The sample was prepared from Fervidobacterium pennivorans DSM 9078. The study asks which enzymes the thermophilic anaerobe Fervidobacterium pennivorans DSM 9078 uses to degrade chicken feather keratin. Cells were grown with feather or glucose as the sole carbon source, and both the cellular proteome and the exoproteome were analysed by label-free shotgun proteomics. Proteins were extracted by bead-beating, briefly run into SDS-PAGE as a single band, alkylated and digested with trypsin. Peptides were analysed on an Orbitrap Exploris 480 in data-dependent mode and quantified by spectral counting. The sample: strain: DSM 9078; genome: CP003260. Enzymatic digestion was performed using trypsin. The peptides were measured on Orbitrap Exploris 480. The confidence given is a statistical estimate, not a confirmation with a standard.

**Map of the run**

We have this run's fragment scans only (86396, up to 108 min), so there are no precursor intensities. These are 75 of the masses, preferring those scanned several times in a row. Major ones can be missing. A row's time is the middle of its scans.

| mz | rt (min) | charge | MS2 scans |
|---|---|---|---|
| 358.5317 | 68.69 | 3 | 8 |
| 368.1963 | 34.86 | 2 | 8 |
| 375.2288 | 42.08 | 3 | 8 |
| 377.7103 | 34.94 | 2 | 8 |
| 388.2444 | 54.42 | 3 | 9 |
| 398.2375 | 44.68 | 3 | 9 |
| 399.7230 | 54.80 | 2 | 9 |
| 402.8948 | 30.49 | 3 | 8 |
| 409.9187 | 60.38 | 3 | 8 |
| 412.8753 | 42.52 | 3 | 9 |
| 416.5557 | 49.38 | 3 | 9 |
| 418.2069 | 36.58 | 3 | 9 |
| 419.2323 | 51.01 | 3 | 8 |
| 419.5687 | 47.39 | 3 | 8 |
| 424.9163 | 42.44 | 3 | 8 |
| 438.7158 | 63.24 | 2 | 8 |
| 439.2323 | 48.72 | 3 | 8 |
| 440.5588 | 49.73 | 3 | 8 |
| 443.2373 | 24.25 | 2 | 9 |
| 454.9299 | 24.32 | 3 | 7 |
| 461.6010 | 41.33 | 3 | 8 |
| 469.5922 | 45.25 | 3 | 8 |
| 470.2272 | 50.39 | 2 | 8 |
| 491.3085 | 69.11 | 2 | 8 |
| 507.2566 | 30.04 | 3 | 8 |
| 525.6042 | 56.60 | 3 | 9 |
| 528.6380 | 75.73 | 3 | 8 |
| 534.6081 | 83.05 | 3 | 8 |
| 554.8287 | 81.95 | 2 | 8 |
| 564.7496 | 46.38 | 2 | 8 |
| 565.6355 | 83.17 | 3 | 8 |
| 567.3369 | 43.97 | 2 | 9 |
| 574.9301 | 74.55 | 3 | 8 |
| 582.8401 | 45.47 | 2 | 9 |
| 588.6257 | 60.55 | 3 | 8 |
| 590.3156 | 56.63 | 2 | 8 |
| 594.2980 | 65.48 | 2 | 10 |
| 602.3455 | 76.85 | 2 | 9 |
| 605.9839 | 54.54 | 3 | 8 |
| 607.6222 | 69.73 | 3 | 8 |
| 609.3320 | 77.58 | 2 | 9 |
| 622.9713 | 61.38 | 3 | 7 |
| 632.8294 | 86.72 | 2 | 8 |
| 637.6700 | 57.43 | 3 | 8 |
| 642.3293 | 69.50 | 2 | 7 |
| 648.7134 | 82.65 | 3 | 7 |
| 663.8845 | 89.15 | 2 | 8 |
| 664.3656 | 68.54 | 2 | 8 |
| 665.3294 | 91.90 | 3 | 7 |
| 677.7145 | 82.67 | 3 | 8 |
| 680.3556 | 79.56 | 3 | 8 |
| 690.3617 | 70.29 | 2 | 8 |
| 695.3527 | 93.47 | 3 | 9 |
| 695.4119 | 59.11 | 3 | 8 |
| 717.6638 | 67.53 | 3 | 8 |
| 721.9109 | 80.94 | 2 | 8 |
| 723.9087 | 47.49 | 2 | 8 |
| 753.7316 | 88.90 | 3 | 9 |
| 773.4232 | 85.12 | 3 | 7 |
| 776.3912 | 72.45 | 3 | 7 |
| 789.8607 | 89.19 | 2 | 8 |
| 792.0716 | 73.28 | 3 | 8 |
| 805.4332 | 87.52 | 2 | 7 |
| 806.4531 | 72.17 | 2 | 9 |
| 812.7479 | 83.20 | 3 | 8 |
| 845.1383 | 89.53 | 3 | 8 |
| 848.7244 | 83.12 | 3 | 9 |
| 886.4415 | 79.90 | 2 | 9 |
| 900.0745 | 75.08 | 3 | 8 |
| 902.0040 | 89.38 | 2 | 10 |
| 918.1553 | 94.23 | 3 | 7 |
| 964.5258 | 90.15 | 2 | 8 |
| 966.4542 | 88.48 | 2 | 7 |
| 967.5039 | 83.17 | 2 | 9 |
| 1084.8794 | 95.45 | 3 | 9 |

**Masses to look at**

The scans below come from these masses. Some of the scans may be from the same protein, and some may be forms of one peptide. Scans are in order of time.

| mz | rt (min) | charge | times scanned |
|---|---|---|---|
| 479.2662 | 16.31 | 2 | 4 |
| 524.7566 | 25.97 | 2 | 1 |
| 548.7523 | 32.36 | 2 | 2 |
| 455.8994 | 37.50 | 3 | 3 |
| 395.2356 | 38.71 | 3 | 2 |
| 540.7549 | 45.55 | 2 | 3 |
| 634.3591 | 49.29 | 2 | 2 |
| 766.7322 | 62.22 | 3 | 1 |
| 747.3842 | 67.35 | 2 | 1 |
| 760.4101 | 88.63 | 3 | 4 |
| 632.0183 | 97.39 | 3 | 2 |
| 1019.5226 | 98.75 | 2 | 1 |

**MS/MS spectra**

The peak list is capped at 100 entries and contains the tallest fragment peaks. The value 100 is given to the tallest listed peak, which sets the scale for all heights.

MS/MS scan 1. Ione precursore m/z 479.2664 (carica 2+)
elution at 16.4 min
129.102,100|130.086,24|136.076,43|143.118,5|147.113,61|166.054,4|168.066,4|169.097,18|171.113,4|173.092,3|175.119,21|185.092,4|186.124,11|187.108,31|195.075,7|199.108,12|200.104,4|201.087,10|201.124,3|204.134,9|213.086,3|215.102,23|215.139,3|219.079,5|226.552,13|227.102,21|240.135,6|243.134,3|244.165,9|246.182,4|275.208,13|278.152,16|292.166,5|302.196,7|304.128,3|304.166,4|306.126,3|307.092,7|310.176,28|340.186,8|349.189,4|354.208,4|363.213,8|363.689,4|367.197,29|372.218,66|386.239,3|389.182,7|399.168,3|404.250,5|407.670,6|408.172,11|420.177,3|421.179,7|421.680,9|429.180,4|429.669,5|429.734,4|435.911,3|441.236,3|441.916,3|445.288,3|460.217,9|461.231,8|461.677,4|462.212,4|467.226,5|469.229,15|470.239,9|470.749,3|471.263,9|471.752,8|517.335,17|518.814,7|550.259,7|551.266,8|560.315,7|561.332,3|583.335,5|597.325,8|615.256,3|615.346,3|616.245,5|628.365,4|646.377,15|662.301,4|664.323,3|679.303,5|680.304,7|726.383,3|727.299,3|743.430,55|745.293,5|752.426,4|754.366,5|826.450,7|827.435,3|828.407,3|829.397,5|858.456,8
Peak annotations:
  147.113 y1 +K
  275.208 y2 +K
  404.250 y3 +E
  517.335 y4 +L
  646.377 y5 +E
  743.430 y6 +P
  372.218 y6++
  858.456 y7 +D
  429.734 y7++
  215.102 b2 +VD
  129.102 y1-H2O
  130.086 y1-NH3
  386.239 y3-H2O
  628.365 y5-H2O
  363.213 y6-H2O++
  187.108 a2
  470.749 p-NH3++
  340.186 internal-PEL
  469.229 internal-PELE
  597.325 internal-PELEK
Peptide candidates:
* VDPELEKK | 99%
Source protein: methylmalonyl-CoA mutase (Ferpe_2025, H9UEX9)

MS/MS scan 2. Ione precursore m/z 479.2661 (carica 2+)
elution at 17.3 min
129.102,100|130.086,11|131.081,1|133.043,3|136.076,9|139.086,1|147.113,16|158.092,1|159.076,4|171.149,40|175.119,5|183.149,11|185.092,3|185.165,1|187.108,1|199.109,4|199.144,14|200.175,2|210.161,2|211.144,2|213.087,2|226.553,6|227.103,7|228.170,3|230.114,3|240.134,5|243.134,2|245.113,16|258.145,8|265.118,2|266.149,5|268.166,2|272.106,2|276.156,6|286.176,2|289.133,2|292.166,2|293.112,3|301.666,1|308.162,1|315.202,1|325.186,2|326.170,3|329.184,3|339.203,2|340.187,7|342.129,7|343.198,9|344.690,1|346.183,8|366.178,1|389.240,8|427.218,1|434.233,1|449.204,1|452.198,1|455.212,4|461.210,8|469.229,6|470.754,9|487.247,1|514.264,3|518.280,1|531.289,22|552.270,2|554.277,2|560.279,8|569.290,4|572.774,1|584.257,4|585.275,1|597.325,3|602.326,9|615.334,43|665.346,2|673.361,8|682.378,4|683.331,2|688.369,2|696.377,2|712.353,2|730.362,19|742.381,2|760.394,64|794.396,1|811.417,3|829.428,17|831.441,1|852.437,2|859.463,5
Peak annotations:
  147.113 y1 +K
  276.156 y2 +E
  389.240 y3 +L
  518.280 y4 +E
  615.334 y5 +P
  730.362 y6 +D
  829.428 y7 +V
  228.170 b2 +KV
  343.198 b3 +D
  569.290 b5 +PE
  682.378 b6 +L
  811.417 b7 +E
  129.102 y1-H2O
  130.086 y1-NH3
  258.145 y2-H2O
  597.325 y5-H2O
  712.353 y6-H2O
  210.161 b2-H2O
  211.144 b2-NH3
  325.186 b3-H2O
  326.170 b3-NH3
  552.270 b5-NH3
  665.346 b6-NH3
  794.396 b7-NH3
  200.175 a2
  315.202 a3
  470.754 p-NH3++
  340.187 internal-PEL
  342.129 internal-DPE
  455.212 internal-DPEL
  469.229 internal-PELE
Peptide candidates:
* KVDPELEK | 99%
Source protein: methylmalonyl-CoA mutase (Ferpe_2025, H9UEX9)

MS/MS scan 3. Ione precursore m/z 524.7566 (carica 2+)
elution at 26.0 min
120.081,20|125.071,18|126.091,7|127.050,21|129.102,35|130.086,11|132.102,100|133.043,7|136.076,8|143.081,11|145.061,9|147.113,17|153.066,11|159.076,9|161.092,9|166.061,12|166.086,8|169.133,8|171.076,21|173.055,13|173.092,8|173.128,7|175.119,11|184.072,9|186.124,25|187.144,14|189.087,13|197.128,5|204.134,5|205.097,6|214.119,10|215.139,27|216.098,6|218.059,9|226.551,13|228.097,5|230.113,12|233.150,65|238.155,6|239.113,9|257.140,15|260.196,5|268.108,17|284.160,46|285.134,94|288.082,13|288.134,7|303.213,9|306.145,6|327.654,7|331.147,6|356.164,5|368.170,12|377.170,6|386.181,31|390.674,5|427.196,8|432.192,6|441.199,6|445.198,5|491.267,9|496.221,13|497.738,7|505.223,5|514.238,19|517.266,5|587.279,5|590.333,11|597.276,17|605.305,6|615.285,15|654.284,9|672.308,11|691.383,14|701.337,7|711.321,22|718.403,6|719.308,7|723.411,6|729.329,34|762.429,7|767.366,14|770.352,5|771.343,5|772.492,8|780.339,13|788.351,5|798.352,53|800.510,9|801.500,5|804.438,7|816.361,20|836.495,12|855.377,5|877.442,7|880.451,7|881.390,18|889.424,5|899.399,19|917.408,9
Peak annotations:
  132.102 y1 +L
  233.150 y2 +T
  285.134 b2 +FH
  386.181 b3 +T
  514.238 b4 +Q
  615.285 b5 +T
  672.308 b6 +G
  729.329 b7 +G
  816.361 b8 +S
  917.408 b9 +T
  215.139 y2-H2O
  368.170 b3-H2O
  597.276 b5-H2O
  327.654 b6-H2O++
  711.321 b7-H2O
  356.164 b7-H2O++
  798.352 b8-H2O
  899.399 b9-H2O
  257.140 a2
  701.337 a7
  127.050 internal-GS-H2O
  145.061 internal-GS
  159.076 internal-TG
  161.092 internal-ST-CO
  171.076 internal-ST-H2O
  189.087 internal-ST
  216.098 internal-TGG
  230.113 internal-TQ
  239.113 internal-HT
  120.081 imm F
Peptide candidates:
* FHTQTGGSTL | 99%
Source protein: methylmalonyl-CoA mutase (Ferpe_2025, H9UEX9)

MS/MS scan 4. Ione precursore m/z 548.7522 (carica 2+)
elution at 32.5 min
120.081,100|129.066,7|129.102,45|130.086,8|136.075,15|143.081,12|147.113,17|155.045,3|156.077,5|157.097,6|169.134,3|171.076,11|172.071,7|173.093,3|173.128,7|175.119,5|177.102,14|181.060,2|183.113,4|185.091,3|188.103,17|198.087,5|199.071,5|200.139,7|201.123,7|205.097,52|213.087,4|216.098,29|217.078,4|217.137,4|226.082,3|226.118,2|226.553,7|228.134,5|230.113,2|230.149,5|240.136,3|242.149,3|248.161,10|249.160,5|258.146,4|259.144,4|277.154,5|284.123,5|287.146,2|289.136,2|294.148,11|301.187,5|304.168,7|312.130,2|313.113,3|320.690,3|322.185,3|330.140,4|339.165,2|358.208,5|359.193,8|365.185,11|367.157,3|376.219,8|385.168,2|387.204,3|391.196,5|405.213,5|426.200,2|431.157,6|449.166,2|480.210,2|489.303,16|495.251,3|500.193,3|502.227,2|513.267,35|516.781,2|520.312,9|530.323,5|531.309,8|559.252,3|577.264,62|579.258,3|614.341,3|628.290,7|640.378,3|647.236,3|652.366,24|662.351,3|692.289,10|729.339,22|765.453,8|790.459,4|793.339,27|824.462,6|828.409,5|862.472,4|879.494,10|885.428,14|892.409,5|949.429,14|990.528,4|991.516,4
Peak annotations:
  147.113 y1 +K
  294.148 y2 +M[Oxidation]
  365.185 y3 +A
  480.210 y4 +D
  577.264 y5 +P
  289.136 y5++
  692.289 y6 +D
  793.339 y7 +T
  892.409 y8 +V
  949.429 y9 +G
  205.097 b2 +FG
  304.168 b3 +V
  405.213 b4 +T
  129.102 y1-H2O
  130.086 y1-NH3
  230.149 y2-CH4SO
  301.187 y3-CH4SO
  513.267 y5-CH4SO
  559.252 y5-H2O
  628.290 y6-CH4SO
  729.339 y7-CH4SO
  828.409 y8-CH4SO
  885.428 y9-CH4SO
  387.204 b4-H2O
  502.227 b5-H2O
  177.102 a2
  240.136 internal-GVT-H2O
  258.146 internal-GVT
  284.123 internal-PDA
  431.157 internal-PDAM[Oxidation]
  120.081 imm F
Peptide candidates:
* FGVTDPDAM[Oxidation]K | 99%
Source protein: methylmalonyl-CoA mutase (Ferpe_2025, H9UEX9)
Further peaks fit a co-eluting peptide: NTNIYLQTK (2+), giving b2 216.098, y2 248.161, b3 330.140, y3 376.219, y4 489.303, y5 652.366, y6 765.453, y7 879.494

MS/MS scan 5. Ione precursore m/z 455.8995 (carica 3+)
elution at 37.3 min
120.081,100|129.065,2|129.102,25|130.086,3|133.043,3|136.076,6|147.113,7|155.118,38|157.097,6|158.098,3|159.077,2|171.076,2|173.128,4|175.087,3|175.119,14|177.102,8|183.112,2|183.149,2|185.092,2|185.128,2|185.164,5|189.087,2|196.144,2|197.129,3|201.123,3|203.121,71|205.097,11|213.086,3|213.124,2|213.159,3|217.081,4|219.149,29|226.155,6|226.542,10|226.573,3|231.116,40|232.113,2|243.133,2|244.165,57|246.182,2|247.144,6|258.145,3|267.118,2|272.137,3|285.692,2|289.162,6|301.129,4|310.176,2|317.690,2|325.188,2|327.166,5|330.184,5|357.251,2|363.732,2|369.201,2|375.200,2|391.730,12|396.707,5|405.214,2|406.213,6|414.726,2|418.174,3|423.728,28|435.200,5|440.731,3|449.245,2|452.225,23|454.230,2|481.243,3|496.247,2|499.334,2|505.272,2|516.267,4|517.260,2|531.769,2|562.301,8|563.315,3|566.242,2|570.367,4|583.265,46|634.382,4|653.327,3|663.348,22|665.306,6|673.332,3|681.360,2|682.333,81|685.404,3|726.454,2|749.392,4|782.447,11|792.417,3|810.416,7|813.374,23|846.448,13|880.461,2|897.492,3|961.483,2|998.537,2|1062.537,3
Compared with scan 4, the neutral mass is about 269.19 Da heavier. Shared peaks include that scan's b2 and b4. Shifted by that mass, divided by the ion's charge: scan 4's y3 to 634.382 (y5 here), y4 to 749.392 (y6 here), y5 to 846.448 (y7 here), y5++ to 423.728 (y7++ here), y6 to 961.483 (y8 here).
Peak annotations:
  175.119 y1 +R
  634.382 y5
  317.690 y5++
  749.392 y6 +D
  375.200 y6++
  846.448 y7 +P
  423.728 y7++
  961.483 y8 +D
  481.243 y8++
  1062.537 y9 +T
  531.769 y9++
  205.097 b2 +FG
  405.214 b4 +VT
  499.334 y4-CH4SO
  285.692 y5-CH4SO++
  685.404 y6-CH4SO
  391.730 y7-CH4SO++
  414.726 y7-H2O++
  449.245 y8-CH4SO++
  177.102 a2
  258.145 internal-GVT
  120.081 imm F
Peptide candidates:
* FGVTDPDAM[Oxidation]KLR | 99%
Source protein: methylmalonyl-CoA mutase (Ferpe_2025, H9UEX9)
Further peaks fit a co-eluting peptide: VMVMYGGR (2+), giving b2 231.116, y3 289.162, b3 330.184, y4 452.225, y5 583.265, y6 682.333, y7 813.374

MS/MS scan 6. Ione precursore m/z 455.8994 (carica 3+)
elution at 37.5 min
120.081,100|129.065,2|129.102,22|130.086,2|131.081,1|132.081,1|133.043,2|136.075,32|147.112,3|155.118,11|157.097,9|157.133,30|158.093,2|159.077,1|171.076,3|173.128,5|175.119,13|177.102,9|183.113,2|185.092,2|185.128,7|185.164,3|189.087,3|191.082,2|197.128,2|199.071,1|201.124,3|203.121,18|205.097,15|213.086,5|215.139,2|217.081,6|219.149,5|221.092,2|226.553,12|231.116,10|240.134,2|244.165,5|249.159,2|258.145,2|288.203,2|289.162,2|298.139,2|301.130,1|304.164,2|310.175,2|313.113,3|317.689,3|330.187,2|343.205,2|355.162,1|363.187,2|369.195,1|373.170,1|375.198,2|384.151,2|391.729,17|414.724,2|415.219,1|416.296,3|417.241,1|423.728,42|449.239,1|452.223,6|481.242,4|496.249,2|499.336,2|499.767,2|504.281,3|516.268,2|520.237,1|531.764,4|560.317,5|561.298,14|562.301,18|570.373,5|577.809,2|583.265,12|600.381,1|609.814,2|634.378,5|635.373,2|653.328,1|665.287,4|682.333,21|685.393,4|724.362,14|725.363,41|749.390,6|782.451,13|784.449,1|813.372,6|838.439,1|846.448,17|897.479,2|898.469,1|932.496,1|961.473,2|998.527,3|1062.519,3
The same precursor as scan 5 and at about the same time. The peaks in common include scan 5's y6, y6++, y7, y7++, y8, y8++, y9 and y9++.
Peak annotations:
  175.119 y1 +R
  288.203 y2 +L
  416.296 y3 +K
  634.378 y5 +AM[Oxidation]
  317.689 y5++
  749.390 y6 +D
  375.198 y6++
  846.448 y7 +P
  423.728 y7++
  961.473 y8 +D
  481.242 y8++
  1062.519 y9 +T
  531.764 y9++
  609.814 y11++ +GV
  205.097 b2 +FG
  304.164 b3 +V
  520.237 b5 +TD
  158.093 y1-NH3
  499.336 y4-CH4SO
  570.373 y5-CH4SO
  685.393 y6-CH4SO
  343.205 y6-CH4SO++
  782.451 y7-CH4SO
  391.729 y7-CH4SO++
  414.724 y7-H2O++
  415.219 y7-NH3++
  897.479 y8-CH4SO
  449.239 y8-CH4SO++
  998.527 y9-CH4SO
  499.767 y9-CH4SO++
  577.809 y11-CH4SO++
  177.102 a2
  240.134 internal-GVT-H2O
  258.145 internal-GVT
  373.170 internal-GVTD
  120.081 imm F
Peptide candidates:
* FGVTDPDAM[Oxidation]KLR | 99%
Source protein: methylmalonyl-CoA mutase (Ferpe_2025, H9UEX9)
Further peaks fit a co-eluting peptide: VMVMYGGR (2+), giving b2 231.116, y3 289.162, y4 452.223, y5 583.265, y6 682.333, y7 813.372

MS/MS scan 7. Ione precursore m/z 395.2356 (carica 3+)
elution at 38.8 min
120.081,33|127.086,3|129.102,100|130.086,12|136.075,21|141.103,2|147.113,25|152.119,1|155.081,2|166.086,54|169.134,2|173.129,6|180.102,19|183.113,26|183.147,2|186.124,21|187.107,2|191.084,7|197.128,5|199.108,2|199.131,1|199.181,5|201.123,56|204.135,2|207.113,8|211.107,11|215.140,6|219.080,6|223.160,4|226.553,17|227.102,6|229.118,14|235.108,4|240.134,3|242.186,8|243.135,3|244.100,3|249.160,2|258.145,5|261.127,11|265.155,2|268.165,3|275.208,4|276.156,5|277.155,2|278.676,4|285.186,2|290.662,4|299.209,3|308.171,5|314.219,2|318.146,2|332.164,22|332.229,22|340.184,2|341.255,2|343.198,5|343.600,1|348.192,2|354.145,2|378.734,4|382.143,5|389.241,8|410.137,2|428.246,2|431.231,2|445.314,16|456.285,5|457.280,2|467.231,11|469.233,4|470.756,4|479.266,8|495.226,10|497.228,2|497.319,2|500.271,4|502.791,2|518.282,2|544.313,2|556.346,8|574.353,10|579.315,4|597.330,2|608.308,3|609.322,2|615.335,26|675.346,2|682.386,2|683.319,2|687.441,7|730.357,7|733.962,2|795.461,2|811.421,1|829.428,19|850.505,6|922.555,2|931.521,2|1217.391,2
Relative to scan 2, the neutral mass is about 226.17 Da heavier. Recurring here: that scan's y1, y2, y3, y4, y5, y6 and y7. Moved by the same mass: that scan's b5 to 795.461 (b7 here).
Peak annotations:
  147.113 y1 +K
  276.156 y2 +E
  389.241 y3 +L
  518.282 y4 +E
  615.335 y5 +P
  308.171 y5++
  730.357 y6 +D
  829.428 y7 +V
  479.266 y8++ +K
  285.186 b5++
  795.461 b7 +PE
  129.102 y1-H2O
  130.086 y1-NH3
  258.145 y2-H2O
  500.271 y4-H2O
  811.421 y7-H2O
  470.756 y8-NH3++
  169.134 b3-H2O++
  199.181 a2
Peptide candidates:
* ILKVDPELEK | 99%
Source protein: methylmalonyl-CoA mutase (Ferpe_2025, H9UEX9)

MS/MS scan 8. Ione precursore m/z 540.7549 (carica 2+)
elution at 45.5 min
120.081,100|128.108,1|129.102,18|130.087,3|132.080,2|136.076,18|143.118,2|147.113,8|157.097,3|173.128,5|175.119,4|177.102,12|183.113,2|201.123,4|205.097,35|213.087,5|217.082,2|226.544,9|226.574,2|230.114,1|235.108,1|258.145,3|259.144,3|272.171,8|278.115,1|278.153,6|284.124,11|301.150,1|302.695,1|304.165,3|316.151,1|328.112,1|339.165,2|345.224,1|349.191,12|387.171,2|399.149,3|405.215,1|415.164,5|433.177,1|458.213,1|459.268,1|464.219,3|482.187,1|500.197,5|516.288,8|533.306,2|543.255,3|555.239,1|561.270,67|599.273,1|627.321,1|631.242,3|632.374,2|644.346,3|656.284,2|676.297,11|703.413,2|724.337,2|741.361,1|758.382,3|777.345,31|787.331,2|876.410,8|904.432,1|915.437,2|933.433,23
Against scan 4, the neutral mass is about 15.99 Da lighter. The peaks in common include that scan's b2, b3, b4 and y1. Shifted by that mass: that scan's y2 to 278.153, y3 to 349.191, y4 to 464.219, y5 to 561.270, y6 to 676.297.
Peak annotations:
  147.113 y1 +K
  278.153 y2 +M
  349.191 y3 +A
  464.219 y4 +D
  561.270 y5 +P
  676.297 y6 +D
  777.345 y7 +T
  876.410 y8 +V
  933.433 y9 +G
  205.097 b2 +FG
  304.165 b3 +V
  405.215 b4 +T
  129.102 y1-H2O
  130.087 y1-NH3
  543.255 y5-H2O
  458.213 y9-H2O++
  177.102 a2
  157.097 internal-GV
  173.128 internal-VT-CO
  183.113 internal-VT-H2O
  201.123 internal-VT
  213.087 internal-DP
  217.082 internal-TD
  258.145 internal-GVT
  284.124 internal-PDA
  316.151 internal-VTD
  328.112 internal-DPD
  399.149 internal-DPDA
  415.164 internal-PDAM
  120.081 imm F
Peptide candidates:
* FGVTDPDAMK | 99%
Source protein: methylmalonyl-CoA mutase (Ferpe_2025, H9UEX9)

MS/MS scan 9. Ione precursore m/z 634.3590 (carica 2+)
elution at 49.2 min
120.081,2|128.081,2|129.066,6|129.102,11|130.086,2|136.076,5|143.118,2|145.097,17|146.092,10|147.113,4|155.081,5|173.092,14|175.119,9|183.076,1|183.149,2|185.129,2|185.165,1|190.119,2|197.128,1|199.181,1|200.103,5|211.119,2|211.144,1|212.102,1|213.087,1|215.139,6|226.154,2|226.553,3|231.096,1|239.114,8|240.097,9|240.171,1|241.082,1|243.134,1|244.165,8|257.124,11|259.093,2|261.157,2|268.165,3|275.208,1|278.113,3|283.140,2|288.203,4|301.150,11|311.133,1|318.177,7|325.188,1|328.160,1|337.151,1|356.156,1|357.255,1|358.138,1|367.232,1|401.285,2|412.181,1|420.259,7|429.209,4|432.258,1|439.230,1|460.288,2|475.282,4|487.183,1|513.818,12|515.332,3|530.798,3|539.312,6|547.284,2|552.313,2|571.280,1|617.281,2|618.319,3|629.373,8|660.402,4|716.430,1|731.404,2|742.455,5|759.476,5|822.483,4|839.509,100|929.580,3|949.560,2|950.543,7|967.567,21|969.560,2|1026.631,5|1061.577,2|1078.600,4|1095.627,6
Peak annotations:
  175.119 y1 +R
  288.203 y2 +I
  401.285 y3 +I
  515.332 y4 +N
  629.373 y5 +N
  742.455 y6 +L
  839.509 y7 +P
  420.259 y7++
  967.567 y8 +Q
  1095.627 y9 +Q
  173.092 b2 +TA
  301.150 b3 +Q
  429.209 b4 +Q
  822.483 y7-NH3
  950.543 y8-NH3
  1078.600 y9-NH3
  155.081 b2-H2O
  283.140 b3-H2O
  412.181 b4-NH3
  145.097 a2
  183.149 internal-PL-CO
  200.103 internal-AQ
  211.144 internal-PL
  257.124 internal-QQ
  325.188 internal-PLN
  328.160 internal-AQQ
  439.230 internal-PLNN
  552.313 internal-PLNNI
Peptide candidates:
* TAQQPLNNIIR | 99%
Source protein: methylmalonyl-CoA mutase (Ferpe_2025, H9UEX9)

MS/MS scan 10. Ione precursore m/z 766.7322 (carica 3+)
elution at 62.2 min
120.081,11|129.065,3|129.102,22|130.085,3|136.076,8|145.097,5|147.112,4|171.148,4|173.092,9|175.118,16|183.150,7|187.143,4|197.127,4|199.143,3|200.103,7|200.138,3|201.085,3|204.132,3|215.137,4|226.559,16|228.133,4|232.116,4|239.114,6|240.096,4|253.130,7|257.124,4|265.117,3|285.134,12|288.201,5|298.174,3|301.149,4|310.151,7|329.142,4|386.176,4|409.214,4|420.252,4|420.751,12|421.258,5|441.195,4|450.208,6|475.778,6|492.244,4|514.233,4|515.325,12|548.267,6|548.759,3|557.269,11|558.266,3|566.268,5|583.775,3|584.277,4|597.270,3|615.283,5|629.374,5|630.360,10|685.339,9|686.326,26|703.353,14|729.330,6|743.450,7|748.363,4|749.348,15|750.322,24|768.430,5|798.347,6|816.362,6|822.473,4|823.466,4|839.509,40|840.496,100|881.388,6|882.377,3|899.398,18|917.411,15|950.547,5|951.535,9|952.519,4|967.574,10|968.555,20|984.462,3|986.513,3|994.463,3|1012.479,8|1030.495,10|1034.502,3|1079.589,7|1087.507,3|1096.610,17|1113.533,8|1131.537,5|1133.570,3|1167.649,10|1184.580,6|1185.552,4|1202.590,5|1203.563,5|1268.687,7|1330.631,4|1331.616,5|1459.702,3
Against scan 9, the neutral mass is about 1030.47 Da heavier. Recurring here: that scan's y1, y2 and y4.
Peak annotations:
  175.118 y1 +R
  288.201 y2 +I
  515.325 y4 +NI
  630.360 y5 +N[Deamidated]
  743.450 y6 +L
  840.496 y7 +P
  420.751 y7++
  968.555 y8 +Q
  1096.610 y9 +Q
  1167.649 y10 +A
  1268.687 y11 +T
  285.134 b2 +FH
  386.176 b3 +T
  514.233 b4 +Q
  615.283 b5 +T
  729.330 b7 +GG
  816.362 b8 +S
  917.411 b9 +T
  1030.495 b10 +L
  1131.537 b11 +T
  566.268 b11++
  1202.590 b12 +A
  1330.631 b13 +Q
  823.466 y7-NH3
  951.535 y8-NH3
  1079.589 y9-NH3
  597.270 b5-H2O
  798.347 b8-H2O
  899.398 b9-H2O
  450.208 b9-H2O++
  1012.479 b10-H2O
  1113.533 b11-H2O
  557.269 b11-H2O++
  1184.580 b12-H2O
  1185.552 b12-NH3
  145.097 internal-TA-CO
  173.092 internal-TA
  187.143 internal-TL-CO
  197.127 internal-TL-H2O
  200.103 internal-AQ
  200.138 internal-NI-CO
  215.137 internal-TL
  228.133 internal-NI
  239.114 internal-HT
  257.124 internal-QQ
  301.149 internal-TAQ
  120.081 imm F
Peptide candidates:
* FHTQTGGSTLTAQQPLN[Deamidated]NIIR | 90%
* FHTQTGGSTLTAQQPLNN[Deamidated]IIR | 5%
Same sequence; the site is what is uncertain.
Source protein: methylmalonyl-CoA mutase (Ferpe_2025, H9UEX9)

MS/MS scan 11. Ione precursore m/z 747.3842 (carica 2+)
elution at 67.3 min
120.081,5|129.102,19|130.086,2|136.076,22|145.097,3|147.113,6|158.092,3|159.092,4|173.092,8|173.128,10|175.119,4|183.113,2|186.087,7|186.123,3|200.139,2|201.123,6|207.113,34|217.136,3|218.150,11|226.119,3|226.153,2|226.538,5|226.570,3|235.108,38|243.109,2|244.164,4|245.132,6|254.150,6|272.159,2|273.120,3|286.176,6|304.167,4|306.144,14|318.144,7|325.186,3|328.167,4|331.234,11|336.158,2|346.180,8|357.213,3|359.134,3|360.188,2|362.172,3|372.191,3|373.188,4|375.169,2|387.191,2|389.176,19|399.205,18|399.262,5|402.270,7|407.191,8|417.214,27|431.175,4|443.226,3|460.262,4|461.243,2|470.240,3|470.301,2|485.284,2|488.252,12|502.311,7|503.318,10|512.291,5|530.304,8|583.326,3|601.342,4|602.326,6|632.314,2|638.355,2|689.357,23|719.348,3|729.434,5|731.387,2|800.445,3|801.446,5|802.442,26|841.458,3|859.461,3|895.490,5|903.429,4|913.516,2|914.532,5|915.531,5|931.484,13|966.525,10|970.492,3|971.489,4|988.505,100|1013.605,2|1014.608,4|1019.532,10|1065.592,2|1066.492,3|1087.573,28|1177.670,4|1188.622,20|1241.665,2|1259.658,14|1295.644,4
Peak annotations:
  602.326 y5
  689.357 y6 +S
  802.442 y7 +I
  931.484 y8 +E
  988.505 y9 +G
  1087.573 y10 +V
  1188.622 y11 +T
  1259.658 y12 +A
  235.108 b2 +AY
  306.144 b3 +A
  407.191 b4 +T
  970.492 y9-H2O
  488.252 b5-H2O
  207.113 a2
  145.097 internal-AT-CO
  158.092 internal-NA-CO
  173.092 internal-AT
  173.128 internal-TV-CO
  183.113 internal-TV-H2O
  186.087 internal-NA
  201.123 internal-TV
  254.150 internal-ATV-H2O
  272.159 internal-ATV
  273.120 internal-SNA
  136.076 imm Y
Peptide candidates:
* AYATVGEISNALRE | 99%
Source protein: methylmalonyl-CoA mutase (Ferpe_2025, H9UEX9)

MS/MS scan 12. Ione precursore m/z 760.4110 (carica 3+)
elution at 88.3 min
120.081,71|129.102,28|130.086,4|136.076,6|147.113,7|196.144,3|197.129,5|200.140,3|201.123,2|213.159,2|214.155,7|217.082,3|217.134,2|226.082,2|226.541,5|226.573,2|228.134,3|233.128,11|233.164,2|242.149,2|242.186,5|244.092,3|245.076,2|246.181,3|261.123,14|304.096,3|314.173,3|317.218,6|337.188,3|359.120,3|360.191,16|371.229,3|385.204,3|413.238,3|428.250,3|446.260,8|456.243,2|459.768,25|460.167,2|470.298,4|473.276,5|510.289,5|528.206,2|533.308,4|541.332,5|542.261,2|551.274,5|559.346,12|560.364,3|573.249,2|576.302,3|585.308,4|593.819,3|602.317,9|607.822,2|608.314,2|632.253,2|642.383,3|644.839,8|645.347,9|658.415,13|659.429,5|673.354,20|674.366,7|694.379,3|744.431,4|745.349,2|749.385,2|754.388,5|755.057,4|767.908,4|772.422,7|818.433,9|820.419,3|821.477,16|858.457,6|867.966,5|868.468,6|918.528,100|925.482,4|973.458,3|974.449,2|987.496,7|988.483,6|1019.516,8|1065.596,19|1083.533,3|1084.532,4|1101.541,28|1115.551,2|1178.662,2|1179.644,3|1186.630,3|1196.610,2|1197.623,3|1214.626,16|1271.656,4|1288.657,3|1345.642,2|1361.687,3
Peak annotations:
  147.113 y1 +K
  246.181 y2 +V
  317.218 y3 +A
  446.260 y4 +E
  559.346 y5 +L
  658.415 y6 +V
  821.477 y7 +Y
  918.528 y8 +P
  459.768 y8++
  1065.596 y9 +F
  533.308 y9++
  1019.516 y18++
  242.186 b2 +IK
  371.229 b3 +E
  470.298 b4 +V
  541.332 b5 +A
  642.383 b6 +T
  858.457 b8 +TD
  987.496 b9 +E
  1101.541 b10 +N
  551.274 b10++
  1214.626 b11 +L
  607.822 b11++
  1361.687 b12 +F
  129.102 y1-H2O
  130.086 y1-NH3
  428.250 y4-H2O
  1083.533 b10-H2O
  1196.610 b11-H2O
  1186.630 a11
  200.140 internal-NL-CO
  213.159 internal-VL
  217.082 internal-TD
  226.082 internal-EN-H2O
  228.134 internal-NL
  233.128 internal-PY-CO
  244.092 internal-EN
  245.076 internal-DE
  261.123 internal-PY
  314.173 internal-LEA
  359.120 internal-DEN
  360.191 internal-PYV
  413.238 internal-VLEA
  460.167 internal-TDEN
  473.276 internal-PYVL
  602.317 internal-PYVLE
  673.354 internal-PYVLEA
  120.081 imm F
  136.076 imm Y
  1197.623 b11-H2O 13C
Peptide candidates:
* IKEVATTDENLFPYVLEAVK | 99%
Source protein: methylmalonyl-CoA mutase (Ferpe_2025, H9UEX9)

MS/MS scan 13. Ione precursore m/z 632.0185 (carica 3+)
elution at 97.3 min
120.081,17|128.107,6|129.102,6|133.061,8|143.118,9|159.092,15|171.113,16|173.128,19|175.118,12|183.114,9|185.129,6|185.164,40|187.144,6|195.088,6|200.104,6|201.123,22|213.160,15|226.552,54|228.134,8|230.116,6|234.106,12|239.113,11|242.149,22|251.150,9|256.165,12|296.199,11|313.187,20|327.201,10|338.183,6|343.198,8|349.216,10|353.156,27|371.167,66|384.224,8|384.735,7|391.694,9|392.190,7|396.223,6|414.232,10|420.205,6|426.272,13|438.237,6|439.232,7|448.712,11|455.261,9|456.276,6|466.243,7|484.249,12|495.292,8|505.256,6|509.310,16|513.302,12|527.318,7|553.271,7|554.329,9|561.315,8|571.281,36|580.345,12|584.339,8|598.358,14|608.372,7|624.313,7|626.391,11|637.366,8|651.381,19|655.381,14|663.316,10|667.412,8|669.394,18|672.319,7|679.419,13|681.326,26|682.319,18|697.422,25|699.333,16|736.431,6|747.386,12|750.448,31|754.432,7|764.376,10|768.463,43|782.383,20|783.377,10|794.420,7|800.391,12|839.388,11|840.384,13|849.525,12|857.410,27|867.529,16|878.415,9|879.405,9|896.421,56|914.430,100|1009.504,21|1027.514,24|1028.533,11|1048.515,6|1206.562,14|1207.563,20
Peak annotations:
  133.061 y1 +N
  234.106 y2 +T
  371.167 y3 +H
  484.249 y4 +L
  571.281 y5 +S
  800.391 y7 +TQ
  857.410 y8 +G
  914.430 y9 +G
  1027.514 y10 +L
  201.123 b2 +VT
  513.302 b5 +IQA
  626.391 b6 +L
  697.422 b7 +A
  768.463 b8 +A
  867.529 b9 +V
  353.156 y3-H2O
  466.243 y4-H2O
  553.271 y5-H2O
  681.326 y6-H2O
  682.319 y6-NH3
  782.383 y7-H2O
  391.694 y7-H2O++
  840.384 y8-NH3
  420.205 y8-H2O++
  896.421 y9-H2O
  448.712 y9-H2O++
  1009.504 y10-H2O
  505.256 y10-H2O++
  183.114 b2-H2O
  296.199 b3-H2O
  495.292 b5-H2O
  608.372 b6-H2O
  679.419 b7-H2O
  750.448 b8-H2O
  849.525 b9-H2O
  173.128 a2
  143.118 internal-AV-CO
  171.113 internal-AV
  185.129 internal-AL
  185.164 internal-VL-CO
  200.104 internal-QA
  213.160 internal-VL
  228.134 internal-LGG
  239.113 internal-HT
  242.149 internal-IQ
  251.150 internal-LH
  256.165 internal-ALA
  313.187 internal-IQA
  327.201 internal-ALAA
  338.183 internal-SLH
  343.198 internal-TIQ
  384.224 internal-QALA
  414.232 internal-TIQA
  426.272 internal-IQAL
  439.232 internal-SLHT
Peptide candidates:
* VTIQALAAVLGGTQSLHTN | 99%
Source protein: methylmalonyl-CoA mutase (Ferpe_2025, H9UEX9)

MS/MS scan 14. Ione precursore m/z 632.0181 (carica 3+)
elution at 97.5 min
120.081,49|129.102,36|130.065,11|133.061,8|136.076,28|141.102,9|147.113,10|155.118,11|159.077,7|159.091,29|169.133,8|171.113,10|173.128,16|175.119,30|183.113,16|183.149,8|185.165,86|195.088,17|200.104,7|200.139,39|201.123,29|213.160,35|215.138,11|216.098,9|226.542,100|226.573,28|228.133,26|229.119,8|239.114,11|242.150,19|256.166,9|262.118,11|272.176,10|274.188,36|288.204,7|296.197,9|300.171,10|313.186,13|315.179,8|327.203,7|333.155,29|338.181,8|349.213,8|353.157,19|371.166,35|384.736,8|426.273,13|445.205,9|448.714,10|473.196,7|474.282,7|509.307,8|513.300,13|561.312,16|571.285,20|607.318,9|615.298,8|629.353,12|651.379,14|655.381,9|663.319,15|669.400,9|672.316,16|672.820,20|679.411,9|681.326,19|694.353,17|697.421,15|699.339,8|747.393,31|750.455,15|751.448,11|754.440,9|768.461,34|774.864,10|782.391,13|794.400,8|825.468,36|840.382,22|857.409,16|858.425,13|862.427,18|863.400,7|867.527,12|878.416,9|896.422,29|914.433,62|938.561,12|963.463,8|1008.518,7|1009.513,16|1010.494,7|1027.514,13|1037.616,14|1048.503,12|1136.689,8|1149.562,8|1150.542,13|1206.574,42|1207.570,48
The same precursor as scan 13 and at about the same time. Recurring here: scan 13's b8, b9, y1, y3, y5, y8, y9 and y10.
Peak annotations:
  133.061 y1 +N
  371.166 y3 +HT
  571.285 y5 +SL
  699.339 y6 +Q
  857.409 y8 +GT
  914.433 y9 +G
  1027.514 y10 +L
  201.123 b2 +VT
  513.300 b5 +IQA
  697.421 b7 +LA
  768.461 b8 +A
  867.527 b9 +V
  216.098 y2-H2O
  353.157 y3-H2O
  681.326 y6-H2O
  840.382 y8-NH3
  896.422 y9-H2O
  448.714 y9-H2O++
  1009.513 y10-H2O
  1010.494 y10-NH3
  183.113 b2-H2O
  296.197 b3-H2O
  679.411 b7-H2O
  750.455 b8-H2O
  173.128 a2
  228.133 internal-LGG
  242.150 internal-AAV
  256.166 internal-ALA
  313.186 internal-IQA
  327.203 internal-ALAA
  338.181 internal-SLH
  426.273 internal-IQAL
Peptide candidates:
* VTIQALAAVLGGTQSLHTN | 99%
Source protein: methylmalonyl-CoA mutase (Ferpe_2025, H9UEX9)

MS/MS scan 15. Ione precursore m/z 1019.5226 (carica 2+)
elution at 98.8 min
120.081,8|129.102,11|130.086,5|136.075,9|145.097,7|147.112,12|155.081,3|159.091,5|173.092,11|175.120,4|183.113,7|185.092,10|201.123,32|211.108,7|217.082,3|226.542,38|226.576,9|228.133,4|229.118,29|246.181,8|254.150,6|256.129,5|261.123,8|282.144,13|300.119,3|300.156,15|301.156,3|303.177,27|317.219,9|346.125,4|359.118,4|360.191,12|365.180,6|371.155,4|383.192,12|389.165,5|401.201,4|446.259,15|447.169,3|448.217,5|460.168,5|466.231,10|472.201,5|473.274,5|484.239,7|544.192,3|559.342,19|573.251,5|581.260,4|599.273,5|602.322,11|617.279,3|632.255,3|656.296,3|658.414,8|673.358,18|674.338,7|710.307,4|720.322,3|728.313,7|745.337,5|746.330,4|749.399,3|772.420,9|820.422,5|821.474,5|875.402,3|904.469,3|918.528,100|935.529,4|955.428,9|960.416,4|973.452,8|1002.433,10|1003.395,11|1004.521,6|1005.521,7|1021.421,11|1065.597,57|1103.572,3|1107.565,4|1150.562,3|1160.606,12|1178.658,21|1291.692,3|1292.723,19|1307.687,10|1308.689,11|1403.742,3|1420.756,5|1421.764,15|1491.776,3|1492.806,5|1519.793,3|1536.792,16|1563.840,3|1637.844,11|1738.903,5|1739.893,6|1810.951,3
Compared with scan 12, this peptide measures about 241.18 Da lighter. The peaks in common include scan 12's y2, y3, y4, y5, y6, y7, y8 and y9. Moved by the same mass: scan 12's b4 to 229.118 (b2 here), b5 to 300.156 (b3 here), b6 to 401.201 (b4 here), b8 to 617.279 (b6 here), b9 to 746.330 (b7 here).
Peak annotations:
  147.112 y1 +K
  246.181 y2 +V
  317.219 y3 +A
  446.259 y4 +E
  559.342 y5 +L
  658.414 y6 +V
  821.474 y7 +Y
  918.528 y8 +P
  1065.597 y9 +F
  1292.723 y11 +NL
  1421.764 y12 +E
  1536.792 y13 +D
  1637.844 y14 +T
  1738.903 y15 +T
  229.118 b2 +EV
  300.156 b3 +A
  401.201 b4 +T
  617.279 b6 +TD
  746.330 b7 +E
  973.452 b9 +NL
  129.102 y1-H2O
  130.086 y1-NH3
  1403.742 y12-H2O
  1519.793 y13-NH3
  211.108 b2-H2O
  282.144 b3-H2O
  383.192 b4-H2O
  484.239 b5-H2O
  599.273 b6-H2O
  728.313 b7-H2O
  955.428 b9-H2O
  201.123 a2
  145.097 internal-AT-CO
  155.081 internal-AT-H2O
  173.092 internal-AT
  217.082 internal-TD
  228.133 internal-NL
  261.123 internal-PY
  346.125 internal-TDE
  359.118 internal-DEN
  360.191 internal-PYV
  389.165 internal-ATTD
  447.169 internal-TTDE
  460.168 internal-TDEN
  472.201 internal-DENL
  473.274 internal-PYVL
  602.322 internal-PYVLE
  673.358 internal-PYVLEA
  120.081 imm F
  136.075 imm Y
  1739.893 y15 13C
Peptide candidates:
* EVATTDENLFPYVLEAVK | 99%
Source protein: methylmalonyl-CoA mutase (Ferpe_2025, H9UEX9)

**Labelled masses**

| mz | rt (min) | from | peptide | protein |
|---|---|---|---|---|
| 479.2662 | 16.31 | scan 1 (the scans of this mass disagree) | VDPELEKK | methylmalonyl-CoA mutase (H9UEX9) |
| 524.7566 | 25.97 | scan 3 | FHTQTGGSTL | methylmalonyl-CoA mutase (H9UEX9) |
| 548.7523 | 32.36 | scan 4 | FGVTDPDAM[Oxidation]K | methylmalonyl-CoA mutase (H9UEX9) |
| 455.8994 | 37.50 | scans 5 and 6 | FGVTDPDAM[Oxidation]KLR | methylmalonyl-CoA mutase (H9UEX9) |
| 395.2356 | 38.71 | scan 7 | ILKVDPELEK | methylmalonyl-CoA mutase (H9UEX9) |
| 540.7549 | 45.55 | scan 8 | FGVTDPDAMK | methylmalonyl-CoA mutase (H9UEX9) |
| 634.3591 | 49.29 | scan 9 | TAQQPLNNIIR | methylmalonyl-CoA mutase (H9UEX9) |
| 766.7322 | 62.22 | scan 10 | FHTQTGGSTLTAQQPLN[Deamidated]NIIR (site uncertain) | methylmalonyl-CoA mutase (H9UEX9) |
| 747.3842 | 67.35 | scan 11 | AYATVGEISNALRE | methylmalonyl-CoA mutase (H9UEX9) |
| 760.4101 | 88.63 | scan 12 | IKEVATTDENLFPYVLEAVK | methylmalonyl-CoA mutase (H9UEX9) |
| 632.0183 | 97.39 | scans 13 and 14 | VTIQALAAVLGGTQSLHTN | methylmalonyl-CoA mutase (H9UEX9) |
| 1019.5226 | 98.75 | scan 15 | EVATTDENLFPYVLEAVK | methylmalonyl-CoA mutase (H9UEX9) |

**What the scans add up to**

- Scans 1, 2, 3, 4, 5, 6, 7, 8, 9, 10, 11, 12, 13, 14 and 15: 12 peptides of methylmalonyl-CoA mutase (Ferpe_2025, H9UEX9). These scans cover residues 310-361, 476-486 and 510-543 of its 554 residues.